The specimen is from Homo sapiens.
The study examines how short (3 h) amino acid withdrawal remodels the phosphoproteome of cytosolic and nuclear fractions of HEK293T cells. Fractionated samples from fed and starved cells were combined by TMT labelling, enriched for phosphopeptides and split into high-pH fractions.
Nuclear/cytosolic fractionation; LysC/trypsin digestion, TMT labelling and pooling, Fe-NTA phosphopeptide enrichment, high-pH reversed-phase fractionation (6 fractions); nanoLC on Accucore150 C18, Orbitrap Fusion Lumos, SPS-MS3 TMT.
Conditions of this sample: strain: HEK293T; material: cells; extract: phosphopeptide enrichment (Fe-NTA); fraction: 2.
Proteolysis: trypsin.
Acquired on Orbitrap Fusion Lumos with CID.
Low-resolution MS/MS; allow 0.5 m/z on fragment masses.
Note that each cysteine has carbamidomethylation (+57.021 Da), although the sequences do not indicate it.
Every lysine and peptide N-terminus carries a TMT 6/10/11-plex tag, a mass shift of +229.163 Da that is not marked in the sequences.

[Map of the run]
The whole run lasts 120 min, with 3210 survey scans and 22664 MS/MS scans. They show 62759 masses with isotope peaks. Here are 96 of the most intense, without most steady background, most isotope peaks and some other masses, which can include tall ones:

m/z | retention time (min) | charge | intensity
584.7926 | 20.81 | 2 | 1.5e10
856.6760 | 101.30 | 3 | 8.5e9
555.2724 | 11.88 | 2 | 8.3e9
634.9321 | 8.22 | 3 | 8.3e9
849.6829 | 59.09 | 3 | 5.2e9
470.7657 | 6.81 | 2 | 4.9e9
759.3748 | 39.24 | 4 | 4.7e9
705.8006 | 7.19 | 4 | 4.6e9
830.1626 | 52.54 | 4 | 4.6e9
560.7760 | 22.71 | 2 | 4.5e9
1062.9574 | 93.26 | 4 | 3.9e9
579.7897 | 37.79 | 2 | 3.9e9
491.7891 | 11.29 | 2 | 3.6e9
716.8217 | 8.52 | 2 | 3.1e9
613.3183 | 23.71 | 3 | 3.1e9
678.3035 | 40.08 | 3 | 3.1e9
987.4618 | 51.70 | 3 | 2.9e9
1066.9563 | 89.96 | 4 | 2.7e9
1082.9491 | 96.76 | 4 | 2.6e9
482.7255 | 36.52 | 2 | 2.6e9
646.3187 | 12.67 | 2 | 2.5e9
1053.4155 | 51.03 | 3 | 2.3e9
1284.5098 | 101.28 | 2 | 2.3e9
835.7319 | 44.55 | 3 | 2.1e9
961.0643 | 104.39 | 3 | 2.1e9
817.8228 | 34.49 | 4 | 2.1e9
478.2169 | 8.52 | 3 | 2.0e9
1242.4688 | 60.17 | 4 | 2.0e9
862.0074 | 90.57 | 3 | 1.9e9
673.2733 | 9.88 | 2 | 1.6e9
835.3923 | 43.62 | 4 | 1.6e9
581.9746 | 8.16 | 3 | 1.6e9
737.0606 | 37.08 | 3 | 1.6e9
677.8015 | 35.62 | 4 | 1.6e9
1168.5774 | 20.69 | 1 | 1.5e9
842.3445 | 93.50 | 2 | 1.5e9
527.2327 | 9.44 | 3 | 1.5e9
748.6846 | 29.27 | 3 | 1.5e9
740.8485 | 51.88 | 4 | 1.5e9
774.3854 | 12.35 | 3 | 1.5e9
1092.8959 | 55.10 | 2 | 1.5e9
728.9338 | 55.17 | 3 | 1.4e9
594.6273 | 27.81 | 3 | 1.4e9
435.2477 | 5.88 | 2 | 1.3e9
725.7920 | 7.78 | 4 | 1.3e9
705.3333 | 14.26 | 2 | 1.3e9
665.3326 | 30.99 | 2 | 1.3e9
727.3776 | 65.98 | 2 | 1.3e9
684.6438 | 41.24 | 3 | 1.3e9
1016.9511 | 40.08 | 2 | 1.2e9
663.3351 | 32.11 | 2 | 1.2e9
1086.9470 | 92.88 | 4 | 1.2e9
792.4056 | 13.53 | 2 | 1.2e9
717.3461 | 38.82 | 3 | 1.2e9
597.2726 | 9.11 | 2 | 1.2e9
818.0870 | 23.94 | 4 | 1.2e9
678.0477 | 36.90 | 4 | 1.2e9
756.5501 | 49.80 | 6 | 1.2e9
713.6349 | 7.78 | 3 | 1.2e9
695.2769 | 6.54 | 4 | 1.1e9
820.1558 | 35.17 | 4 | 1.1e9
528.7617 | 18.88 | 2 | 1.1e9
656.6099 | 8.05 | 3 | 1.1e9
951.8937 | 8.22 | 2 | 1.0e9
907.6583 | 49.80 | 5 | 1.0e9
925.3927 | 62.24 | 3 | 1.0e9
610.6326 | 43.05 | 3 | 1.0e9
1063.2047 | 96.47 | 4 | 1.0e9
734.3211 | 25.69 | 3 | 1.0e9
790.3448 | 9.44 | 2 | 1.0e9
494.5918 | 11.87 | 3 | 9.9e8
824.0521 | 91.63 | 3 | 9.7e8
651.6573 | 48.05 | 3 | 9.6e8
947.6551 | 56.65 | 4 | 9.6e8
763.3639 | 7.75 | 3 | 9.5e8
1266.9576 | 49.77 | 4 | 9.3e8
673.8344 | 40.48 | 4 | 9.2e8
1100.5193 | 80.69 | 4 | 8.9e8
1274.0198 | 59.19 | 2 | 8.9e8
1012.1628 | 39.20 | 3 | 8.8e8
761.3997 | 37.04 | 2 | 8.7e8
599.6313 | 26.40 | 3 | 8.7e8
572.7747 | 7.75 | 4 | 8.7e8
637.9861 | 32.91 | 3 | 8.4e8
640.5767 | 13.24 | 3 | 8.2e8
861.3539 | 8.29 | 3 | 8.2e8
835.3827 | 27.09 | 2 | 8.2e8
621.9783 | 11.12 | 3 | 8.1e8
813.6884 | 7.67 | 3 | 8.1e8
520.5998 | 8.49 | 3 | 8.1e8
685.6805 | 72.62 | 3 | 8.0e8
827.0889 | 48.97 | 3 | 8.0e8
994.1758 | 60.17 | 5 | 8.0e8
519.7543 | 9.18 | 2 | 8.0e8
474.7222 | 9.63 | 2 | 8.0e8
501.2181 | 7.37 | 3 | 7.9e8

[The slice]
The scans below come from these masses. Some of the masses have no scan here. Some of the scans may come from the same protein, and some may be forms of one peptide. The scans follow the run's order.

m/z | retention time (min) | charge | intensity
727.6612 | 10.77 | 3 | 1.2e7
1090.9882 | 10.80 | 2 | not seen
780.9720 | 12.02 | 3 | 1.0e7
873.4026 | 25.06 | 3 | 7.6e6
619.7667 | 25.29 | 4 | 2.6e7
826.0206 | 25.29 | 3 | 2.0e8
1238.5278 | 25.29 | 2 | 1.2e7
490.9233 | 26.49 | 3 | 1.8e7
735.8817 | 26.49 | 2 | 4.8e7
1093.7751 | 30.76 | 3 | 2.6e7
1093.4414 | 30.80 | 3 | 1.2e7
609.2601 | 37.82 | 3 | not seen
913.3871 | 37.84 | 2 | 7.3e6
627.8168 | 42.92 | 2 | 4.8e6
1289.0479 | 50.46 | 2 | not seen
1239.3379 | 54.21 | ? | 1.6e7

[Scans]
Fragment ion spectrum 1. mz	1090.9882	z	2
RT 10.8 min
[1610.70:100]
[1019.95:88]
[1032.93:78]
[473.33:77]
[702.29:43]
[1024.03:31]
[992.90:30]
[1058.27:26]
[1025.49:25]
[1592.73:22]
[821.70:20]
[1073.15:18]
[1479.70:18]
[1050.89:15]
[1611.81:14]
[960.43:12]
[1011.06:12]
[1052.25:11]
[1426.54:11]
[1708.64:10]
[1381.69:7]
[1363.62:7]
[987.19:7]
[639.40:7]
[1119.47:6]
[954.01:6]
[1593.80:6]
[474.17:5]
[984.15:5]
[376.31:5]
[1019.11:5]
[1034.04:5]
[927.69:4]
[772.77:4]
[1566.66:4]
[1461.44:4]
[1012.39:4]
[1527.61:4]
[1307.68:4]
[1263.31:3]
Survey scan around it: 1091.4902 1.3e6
Fragment matches: 376.31 [y1] | 473.33 [y2] | 474.17 [y2 M+1] | 702.29 [b5] | 1119.47 [b10] | 1381.69 [y12-98] | 1426.54 [b13] | 1479.70 [y12] | 1527.61 [b14] | 1610.70 [y14-98 or b15-98] | 1708.64 [b15 or y14]
Leading candidate: GADNDGSGSESGYTT(+79.97)PK (fairly confident, 95%)
From: FMR1-interacting protein NUFIP2 (NUFIP2, Q7Z417)

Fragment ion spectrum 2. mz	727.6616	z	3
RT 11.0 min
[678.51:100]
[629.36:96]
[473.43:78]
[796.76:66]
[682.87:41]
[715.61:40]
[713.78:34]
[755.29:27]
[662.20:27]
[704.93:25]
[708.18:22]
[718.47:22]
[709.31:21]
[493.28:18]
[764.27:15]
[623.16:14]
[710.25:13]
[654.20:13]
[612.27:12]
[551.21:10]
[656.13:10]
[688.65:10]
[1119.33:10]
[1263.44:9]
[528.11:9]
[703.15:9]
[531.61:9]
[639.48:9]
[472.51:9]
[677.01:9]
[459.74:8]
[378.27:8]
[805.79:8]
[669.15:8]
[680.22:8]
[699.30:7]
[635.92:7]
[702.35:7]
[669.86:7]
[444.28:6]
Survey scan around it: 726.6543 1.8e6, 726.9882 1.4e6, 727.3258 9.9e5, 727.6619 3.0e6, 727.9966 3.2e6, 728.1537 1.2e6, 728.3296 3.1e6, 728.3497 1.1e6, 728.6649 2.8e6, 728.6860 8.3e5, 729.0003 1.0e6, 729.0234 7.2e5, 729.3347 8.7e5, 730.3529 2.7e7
Same neutral mass as scan 1, in a different charge state and at about the same time. Recurring here: that scan's b5, b10 and y2.
Fragment matches: 378.27 [y4^2] | 459.74 [y5^2] | 473.43 [y2] | 531.61 [y7^2] | 551.21 [b10-18^2] | 623.16 [b12-18^2] | 654.20 [y3] | 702.35 [b5] | 704.93 [b13-18^2] | 713.78 [b13^2] | 755.29 [y4] | 764.27 [b14^2] | 805.79 [b15-98^2 or y14-98^2] | 1119.33 [b10] | 1263.44 [b12]
Leading candidate: GADNDGSGSESGYTT(+79.97)PK (fairly confident, 90%)
From: FMR1-interacting protein NUFIP2 (NUFIP2, Q7Z417)

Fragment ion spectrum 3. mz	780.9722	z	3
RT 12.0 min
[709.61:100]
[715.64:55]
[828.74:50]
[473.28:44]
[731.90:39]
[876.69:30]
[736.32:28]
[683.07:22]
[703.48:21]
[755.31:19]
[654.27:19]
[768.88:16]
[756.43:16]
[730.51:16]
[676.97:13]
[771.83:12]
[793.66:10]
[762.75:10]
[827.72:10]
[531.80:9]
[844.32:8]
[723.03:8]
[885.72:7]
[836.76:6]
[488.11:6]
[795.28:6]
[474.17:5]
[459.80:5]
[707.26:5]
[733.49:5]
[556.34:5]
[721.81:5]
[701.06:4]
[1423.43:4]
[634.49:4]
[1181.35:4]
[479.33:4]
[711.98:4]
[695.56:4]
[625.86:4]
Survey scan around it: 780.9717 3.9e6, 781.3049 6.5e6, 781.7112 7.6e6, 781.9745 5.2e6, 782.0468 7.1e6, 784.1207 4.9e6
Compared with scan 2, the neutral mass is about 159.93 Da heavier. Shared peaks include that scan's y3, y4, y5^2 and y7^2. Shifted by that mass, divided by the ion's charge: scan 2's b12 to 1423.43, b13^2 to 793.66, b14^2 to 844.32.
Fragment matches: 459.80 [y5^2] | 473.28 [y2 or b3] | 488.11 [y6^2] | 531.80 [y7^2] | 556.34 [y3-98] | 654.27 [y3] | 703.48 [b12-18^2] | 755.31 [y4] | 793.66 [b13^2] | 795.28 [b14-98^2] | 828.74 [y13-98^2] | 844.32 [b14^2] | 1181.35 [b10-98] | 1423.43 [b12]
Leading candidate: GADNDGS(+79.97)GS(+79.97)ESGYTT(+79.97)PK (leaning, 65%) / GADNDGS(+79.97)GSES(+79.97)GYTT(+79.97)PK (doubtful, 10%) / GADNDGSGS(+79.97)ES(+79.97)GYTT(+79.97)PK (doubtful, 5%) / anything else (doubtful, 20%)
Same sequence; the site is what is uncertain.
From: FMR1-interacting protein NUFIP2 (NUFIP2, Q7Z417)

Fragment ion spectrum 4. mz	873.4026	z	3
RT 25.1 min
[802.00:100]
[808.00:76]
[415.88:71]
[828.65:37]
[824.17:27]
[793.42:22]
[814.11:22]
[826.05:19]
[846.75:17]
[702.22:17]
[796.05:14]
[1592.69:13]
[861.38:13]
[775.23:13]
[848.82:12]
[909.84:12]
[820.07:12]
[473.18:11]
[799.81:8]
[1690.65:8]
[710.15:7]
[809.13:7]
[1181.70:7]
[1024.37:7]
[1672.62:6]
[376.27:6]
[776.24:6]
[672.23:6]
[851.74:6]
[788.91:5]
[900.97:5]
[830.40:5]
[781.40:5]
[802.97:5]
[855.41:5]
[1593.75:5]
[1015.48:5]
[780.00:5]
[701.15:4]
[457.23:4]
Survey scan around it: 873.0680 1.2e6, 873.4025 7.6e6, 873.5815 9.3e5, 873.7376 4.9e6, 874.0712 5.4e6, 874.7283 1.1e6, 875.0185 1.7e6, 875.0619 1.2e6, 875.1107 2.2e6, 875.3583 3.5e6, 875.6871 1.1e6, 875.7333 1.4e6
Fragment matches: 376.27 [y1] | 415.88 [y3^2] | 457.23 [y4-98^2] | 473.18 [b3] | 702.22 [b5] | 775.23 [y9^2] | 830.40 [y3] | 846.75 [y11^2] | 909.84 [y13-98^2] | 1024.37 [y15-98^2] | 1690.65 [b15-98]
Leading candidate: GADNDGS(+79.97)GSESGYTT(+79.97)PKK (doubtful, 35%) / GADNDGSGS(+79.97)ESGYTT(+79.97)PKK (doubtful, 25%) / GADNDGSGSES(+79.97)GYTT(+79.97)PKK (doubtful, 10%) / anything else (doubtful, 30%)
Same sequence; the site is what is uncertain.
From: FMR1-interacting protein NUFIP2 (NUFIP2, Q7Z417), if the peptide is right

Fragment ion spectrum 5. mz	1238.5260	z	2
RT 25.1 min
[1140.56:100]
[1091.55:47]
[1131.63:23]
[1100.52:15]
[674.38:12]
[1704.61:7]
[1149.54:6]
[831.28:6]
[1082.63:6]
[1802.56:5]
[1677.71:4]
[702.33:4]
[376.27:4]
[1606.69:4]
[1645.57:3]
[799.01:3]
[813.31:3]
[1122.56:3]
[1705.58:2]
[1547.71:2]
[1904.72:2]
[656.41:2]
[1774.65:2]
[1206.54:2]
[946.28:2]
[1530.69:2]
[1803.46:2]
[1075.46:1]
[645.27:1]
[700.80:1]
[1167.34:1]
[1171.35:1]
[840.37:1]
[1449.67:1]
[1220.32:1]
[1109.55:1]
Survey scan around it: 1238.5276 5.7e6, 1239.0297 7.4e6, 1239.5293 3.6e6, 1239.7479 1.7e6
Fragment matches: 376.27 [y1] | 645.27 [y4] | 656.41 [b2-18] | 674.38 [b2] | 702.33 [y5] | 813.31 [y6-18] | 831.28 [y6] | 840.37 [b4-98] | 1075.46 [y8] | 1547.71 [b9-98] | 1645.57 [b9] | 1704.61 [y13-98] | 1774.65 [b10] | 1802.56 [y13] | 1803.46 [y13 M+1]
Leading candidate: SKPS(+79.97)S(+79.97)S(+79.97)EEDEGPGDK (confident, 98%)
From: DNA repair protein complementing XP-C cells (XPC, Q01831)

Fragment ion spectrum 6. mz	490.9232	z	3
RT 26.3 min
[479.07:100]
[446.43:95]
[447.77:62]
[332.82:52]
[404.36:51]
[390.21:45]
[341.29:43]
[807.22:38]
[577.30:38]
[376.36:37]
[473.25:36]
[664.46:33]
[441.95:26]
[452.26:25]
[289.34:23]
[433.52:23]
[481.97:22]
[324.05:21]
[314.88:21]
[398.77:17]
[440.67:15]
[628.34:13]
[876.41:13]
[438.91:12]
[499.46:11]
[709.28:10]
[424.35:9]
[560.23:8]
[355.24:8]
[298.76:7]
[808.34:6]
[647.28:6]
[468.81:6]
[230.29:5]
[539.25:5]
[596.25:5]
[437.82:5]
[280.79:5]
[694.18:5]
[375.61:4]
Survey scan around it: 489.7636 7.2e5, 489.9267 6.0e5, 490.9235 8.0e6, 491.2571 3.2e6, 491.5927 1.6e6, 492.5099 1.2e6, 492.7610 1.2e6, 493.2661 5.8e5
Fragment matches: 289.34 [y3^2] | 298.76 [b4-98^2] | 332.82 [y4^2] | 355.24 [b5-98^2] | 376.36 [y1] | 398.77 [b6-98^2] | 404.36 [b5^2] | 437.82 [y6^2] | 438.91 [b6-18^2] | 447.77 [b6^2] | 499.46 [b8-98^2] | 539.25 [b8-18^2] | 560.23 [y3-17] | 577.30 [y3] | 596.25 [b4-98] | 647.28 [y4-17] | 664.46 [y4] | 694.18 [b4] | 709.28 [b5-98] | 807.22 [b5] | 808.34 [b5 M+1] | 876.41 [b6-18]
Leading candidate: EAS(+79.97)PLSSNK (confident, 99%)
From: Zinc finger protein 711 (ZNF711, Q9Y462)

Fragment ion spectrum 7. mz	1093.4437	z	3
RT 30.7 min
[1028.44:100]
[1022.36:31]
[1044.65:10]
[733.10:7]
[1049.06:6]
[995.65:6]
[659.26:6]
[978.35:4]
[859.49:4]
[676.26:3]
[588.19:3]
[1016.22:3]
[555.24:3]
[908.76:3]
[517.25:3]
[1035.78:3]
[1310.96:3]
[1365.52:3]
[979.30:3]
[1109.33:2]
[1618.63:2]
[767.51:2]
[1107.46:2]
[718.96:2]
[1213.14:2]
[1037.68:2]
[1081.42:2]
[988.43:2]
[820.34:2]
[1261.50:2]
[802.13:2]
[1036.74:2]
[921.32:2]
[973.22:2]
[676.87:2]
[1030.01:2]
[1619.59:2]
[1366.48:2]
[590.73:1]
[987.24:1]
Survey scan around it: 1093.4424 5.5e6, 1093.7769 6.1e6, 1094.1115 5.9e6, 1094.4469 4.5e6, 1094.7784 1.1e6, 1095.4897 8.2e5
Fragment matches: 555.24 [b9^2] | 588.19 [b4] | 659.26 [b5] | 676.26 [b13^2] | 767.51 [b15-98^2] | 908.76 [b17-98^2] | 1022.36 [b18^2] | 1035.78 [y21-98^2] | 1037.68 [b19-98^2] | 1109.33 [b9]
Leading candidate: SEAAAPHTDAGGGLS(+79.97)S(+79.97)DEEEGTSSQAEAAR via the M+1 peak (tentative, 45%) / SEAAAPHTDAGGGLSSDEEEGTS(+79.97)S(+79.97)QAEAAR via the M+1 peak (doubtful, 10%) / SEAAAPHTDAGGGLS(+79.97)SDEEEGTS(+79.97)SQAEAAR via the M+1 peak (doubtful, 5%) / SEAAAPHTDAGGGLS(+79.97)SDEEEGTSS(+79.97)QAEAAR via the M+1 peak (doubtful, 5%) / anything else (doubtful, 35%)
Same sequence; the site is what is uncertain.
From: DNA repair protein complementing XP-C cells (XPC, Q01831), if the peptide is right

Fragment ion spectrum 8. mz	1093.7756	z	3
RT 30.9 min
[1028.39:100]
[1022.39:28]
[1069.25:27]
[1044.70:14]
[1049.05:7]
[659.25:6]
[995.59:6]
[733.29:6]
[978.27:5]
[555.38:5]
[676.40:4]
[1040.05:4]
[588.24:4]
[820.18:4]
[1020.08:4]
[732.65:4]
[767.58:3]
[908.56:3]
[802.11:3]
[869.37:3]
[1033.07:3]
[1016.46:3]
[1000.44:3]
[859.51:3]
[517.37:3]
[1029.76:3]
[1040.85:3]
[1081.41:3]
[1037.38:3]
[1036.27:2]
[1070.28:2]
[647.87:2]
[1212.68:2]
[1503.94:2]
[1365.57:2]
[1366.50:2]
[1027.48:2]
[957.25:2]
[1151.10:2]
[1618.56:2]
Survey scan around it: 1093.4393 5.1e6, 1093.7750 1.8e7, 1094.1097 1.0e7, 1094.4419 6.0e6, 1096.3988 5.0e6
Fragment matches: 555.38 [b9^2] | 588.24 [b4] | 647.87 [b12^2] | 659.25 [b5] | 676.40 [b13^2] | 767.58 [b15-98^2] | 908.56 [b17-98^2] | 1000.44 [y20-98^2] | 1022.39 [b18^2] | 1036.27 [y21-98^2] | 1037.38 [b19-98^2] | 1151.10 [b20^2] | 1212.68 [y24-98^2]
Leading candidate: SEAAAPHTDAGGGLS(+79.97)S(+79.97)DEEEGTSSQAEAAR via the M+2 peak (tentative, 55%) / SEAAAPHTDAGGGLS(+79.97)SDEEEGT(+79.97)SSQ(+0.98)AEAAR via the M+1 peak (doubtful, 25%) / anything else (doubtful, 20%)
From: DNA repair protein complementing XP-C cells (XPC, Q01831)

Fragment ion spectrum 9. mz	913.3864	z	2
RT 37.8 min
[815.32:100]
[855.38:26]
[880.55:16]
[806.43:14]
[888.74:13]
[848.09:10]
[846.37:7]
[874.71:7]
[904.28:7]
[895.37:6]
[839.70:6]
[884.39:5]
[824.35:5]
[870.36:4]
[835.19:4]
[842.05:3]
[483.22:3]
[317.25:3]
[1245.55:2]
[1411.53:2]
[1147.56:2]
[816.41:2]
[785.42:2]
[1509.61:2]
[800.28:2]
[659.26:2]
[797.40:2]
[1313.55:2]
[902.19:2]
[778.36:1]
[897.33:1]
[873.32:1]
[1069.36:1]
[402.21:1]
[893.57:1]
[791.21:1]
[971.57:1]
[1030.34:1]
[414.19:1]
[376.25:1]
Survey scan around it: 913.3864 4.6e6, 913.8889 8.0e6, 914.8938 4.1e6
Fragment matches: 317.25 [b1] | 402.21 [y3] | 483.22 [b3-98] | 659.26 [y5] | 778.36 [b6-18] | 785.42 [y7-98] | 904.28 [prec-18^2] | 1069.36 [b9-98] | 1147.56 [y11-98] | 1245.55 [y11] | 1411.53 [y13-98] | 1509.61 [y13]
Leading candidate: SPS(+79.97)GSAFGS(+79.97)QENLR (fairly confident, 85%) / anything else (doubtful, 15%)
From: Dedicator of cytokinesis protein 7 (DOCK7, Q96N67)

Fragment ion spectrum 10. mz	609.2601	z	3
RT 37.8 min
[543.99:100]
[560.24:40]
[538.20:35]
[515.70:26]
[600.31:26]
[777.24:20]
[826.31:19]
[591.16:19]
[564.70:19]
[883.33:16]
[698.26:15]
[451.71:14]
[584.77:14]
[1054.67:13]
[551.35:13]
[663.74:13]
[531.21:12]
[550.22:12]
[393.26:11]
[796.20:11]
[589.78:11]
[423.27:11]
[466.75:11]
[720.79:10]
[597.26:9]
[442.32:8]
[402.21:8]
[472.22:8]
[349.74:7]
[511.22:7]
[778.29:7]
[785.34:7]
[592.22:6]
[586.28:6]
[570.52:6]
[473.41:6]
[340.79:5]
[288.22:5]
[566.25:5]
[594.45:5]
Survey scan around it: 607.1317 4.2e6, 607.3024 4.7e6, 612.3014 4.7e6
Fragment matches: 288.22 [y2] | 349.74 [b6-98^2] | 393.26 [y7-98^2] | 402.21 [y3] | 423.27 [b7-98^2] | 442.32 [y7^2] | 451.71 [b8-98^2] | 466.75 [y8-98^2] | 472.22 [b7^2] | 515.70 [y8^2] | 531.21 [y4] | 551.35 [y9^2] | 663.74 [b11-98^2] | 698.26 [b6-98] | 720.79 [b12-98^2] | 777.24 [b13-98^2] | 785.34 [y7-98] | 796.20 [b6] | 826.31 [y6] | 883.33 [y7]
Leading candidate: S(+79.97)PSGSAFGS(+79.97)QENLR (leaning, 80%) / SPS(+79.97)GSAFGS(+79.97)QENLR (doubtful, 15%)
Same sequence; the site is what is uncertain.
From: Dedicator of cytokinesis protein 7 (DOCK7, Q96N67)

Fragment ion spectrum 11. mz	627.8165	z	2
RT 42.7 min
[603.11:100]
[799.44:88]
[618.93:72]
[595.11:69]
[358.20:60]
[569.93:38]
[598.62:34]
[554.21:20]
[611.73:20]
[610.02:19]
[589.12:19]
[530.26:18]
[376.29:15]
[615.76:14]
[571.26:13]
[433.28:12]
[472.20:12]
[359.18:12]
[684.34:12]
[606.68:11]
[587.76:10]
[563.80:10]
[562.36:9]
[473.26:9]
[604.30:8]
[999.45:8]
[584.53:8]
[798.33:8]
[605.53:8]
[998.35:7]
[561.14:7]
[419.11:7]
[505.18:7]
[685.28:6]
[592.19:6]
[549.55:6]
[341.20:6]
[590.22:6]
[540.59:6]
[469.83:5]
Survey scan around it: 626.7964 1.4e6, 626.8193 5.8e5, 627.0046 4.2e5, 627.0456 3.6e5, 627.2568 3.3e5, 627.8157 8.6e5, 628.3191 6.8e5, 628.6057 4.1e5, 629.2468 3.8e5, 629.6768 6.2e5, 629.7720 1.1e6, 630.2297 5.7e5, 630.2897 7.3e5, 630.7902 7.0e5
Fragment matches: 358.20 [y3-98] | 472.20 [b2] | 554.21 [y4-17 or b3-17] | 571.26 [b3 or y4] | 618.93 [prec-18^2] | 684.34 [b4 or y5] | 798.33 [y7-98] | 799.44 [b5]
Leading candidate: ELVLDNS(+79.97)R (confident, 98%)
From: Acidic leucine-rich nuclear phosphoprotein 32 family member A (ANP32A, P39687)

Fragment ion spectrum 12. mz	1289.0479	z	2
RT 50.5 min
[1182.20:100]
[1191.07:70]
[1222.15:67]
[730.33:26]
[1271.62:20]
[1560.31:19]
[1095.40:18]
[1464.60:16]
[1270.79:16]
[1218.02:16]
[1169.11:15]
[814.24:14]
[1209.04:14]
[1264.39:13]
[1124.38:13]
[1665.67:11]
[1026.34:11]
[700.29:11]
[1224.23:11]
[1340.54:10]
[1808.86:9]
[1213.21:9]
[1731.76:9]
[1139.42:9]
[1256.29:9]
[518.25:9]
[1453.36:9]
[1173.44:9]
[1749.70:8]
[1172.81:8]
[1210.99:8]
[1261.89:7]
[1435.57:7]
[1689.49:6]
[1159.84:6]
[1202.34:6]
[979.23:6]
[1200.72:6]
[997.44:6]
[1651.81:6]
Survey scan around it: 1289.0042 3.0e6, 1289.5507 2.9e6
Fragment matches: 518.25 [y4] | 700.29 [b5-98] | 730.33 [y6] | 997.44 [y9-98] | 1026.34 [b8-98] | 1095.40 [y9] | 1124.38 [b8] | 1139.42 [b9-98] | 1340.54 [y12] | 1435.57 [y13-18] | 1464.60 [b12-18] | 1665.67 [y15] | 1749.70 [b15-98]
Leading candidate: SLSNS(+79.97)NPDISGTPTS(+79.97)PDDEVR (doubtful, 25%) / S(+79.97)LSNSNPDISGTPTS(+79.97)PDDEVR (doubtful, 25%) / SLS(+79.97)NSNPDISGTPTS(+79.97)PDDEVR (doubtful, 20%) / anything else (doubtful, 30%)
Same sequence; the site is what is uncertain.
From: Dedicator of cytokinesis protein 7 (DOCK7, Q96N67), if the peptide is right

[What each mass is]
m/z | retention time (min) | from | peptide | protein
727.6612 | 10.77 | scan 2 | GADNDGSGSESGYTT(+79.97)PK | NUFIP2
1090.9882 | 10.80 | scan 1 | GADNDGSGSESGYTT(+79.97)PK | NUFIP2
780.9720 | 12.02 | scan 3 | GADNDGS(+79.97)GS(+79.97)ESGYTT(+79.97)PK (site uncertain) | NUFIP2
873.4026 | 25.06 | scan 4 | GADNDGS(+79.97)GSESGYTT(+79.97)PKK (only a guess) | NUFIP2, if the peptide is right
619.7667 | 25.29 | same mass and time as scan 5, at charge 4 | SKPS(+79.97)S(+79.97)S(+79.97)EEDEGPGDK | XPC
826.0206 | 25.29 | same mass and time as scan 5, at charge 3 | SKPS(+79.97)S(+79.97)S(+79.97)EEDEGPGDK | XPC
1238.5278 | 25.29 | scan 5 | SKPS(+79.97)S(+79.97)S(+79.97)EEDEGPGDK | XPC
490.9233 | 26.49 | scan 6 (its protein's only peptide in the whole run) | EAS(+79.97)PLSSNK | ZNF711 (rests on one peptide)
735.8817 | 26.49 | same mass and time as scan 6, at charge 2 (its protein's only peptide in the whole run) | EAS(+79.97)PLSSNK | ZNF711 (rests on one peptide)
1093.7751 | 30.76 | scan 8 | SEAAAPHTDAGGGLS(+79.97)S(+79.97)DEEEGTSSQAEAAR via the M+2 peak (modification uncertain) | XPC
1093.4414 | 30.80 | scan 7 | SEAAAPHTDAGGGLS(+79.97)S(+79.97)DEEEGTSSQAEAAR via the M+1 peak (only a guess) | XPC, if the peptide is right
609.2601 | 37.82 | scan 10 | S(+79.97)PSGSAFGS(+79.97)QENLR (site uncertain) | DOCK7
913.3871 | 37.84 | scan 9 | SPS(+79.97)GSAFGS(+79.97)QENLR | DOCK7
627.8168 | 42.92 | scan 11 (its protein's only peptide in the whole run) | ELVLDNS(+79.97)R | ANP32A (rests on one peptide)
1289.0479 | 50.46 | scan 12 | SLSNS(+79.97)NPDISGTPTS(+79.97)PDDEVR (only a guess) | DOCK7, if the peptide is right
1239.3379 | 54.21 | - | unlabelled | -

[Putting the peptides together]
- Scans 5 and 8: 2 peptides of DNA repair protein complementing XP-C cells (XPC, Q01831). These scans cover residues 394-408 and 869-898 of its 940 residues. Scan 7 may belong here too.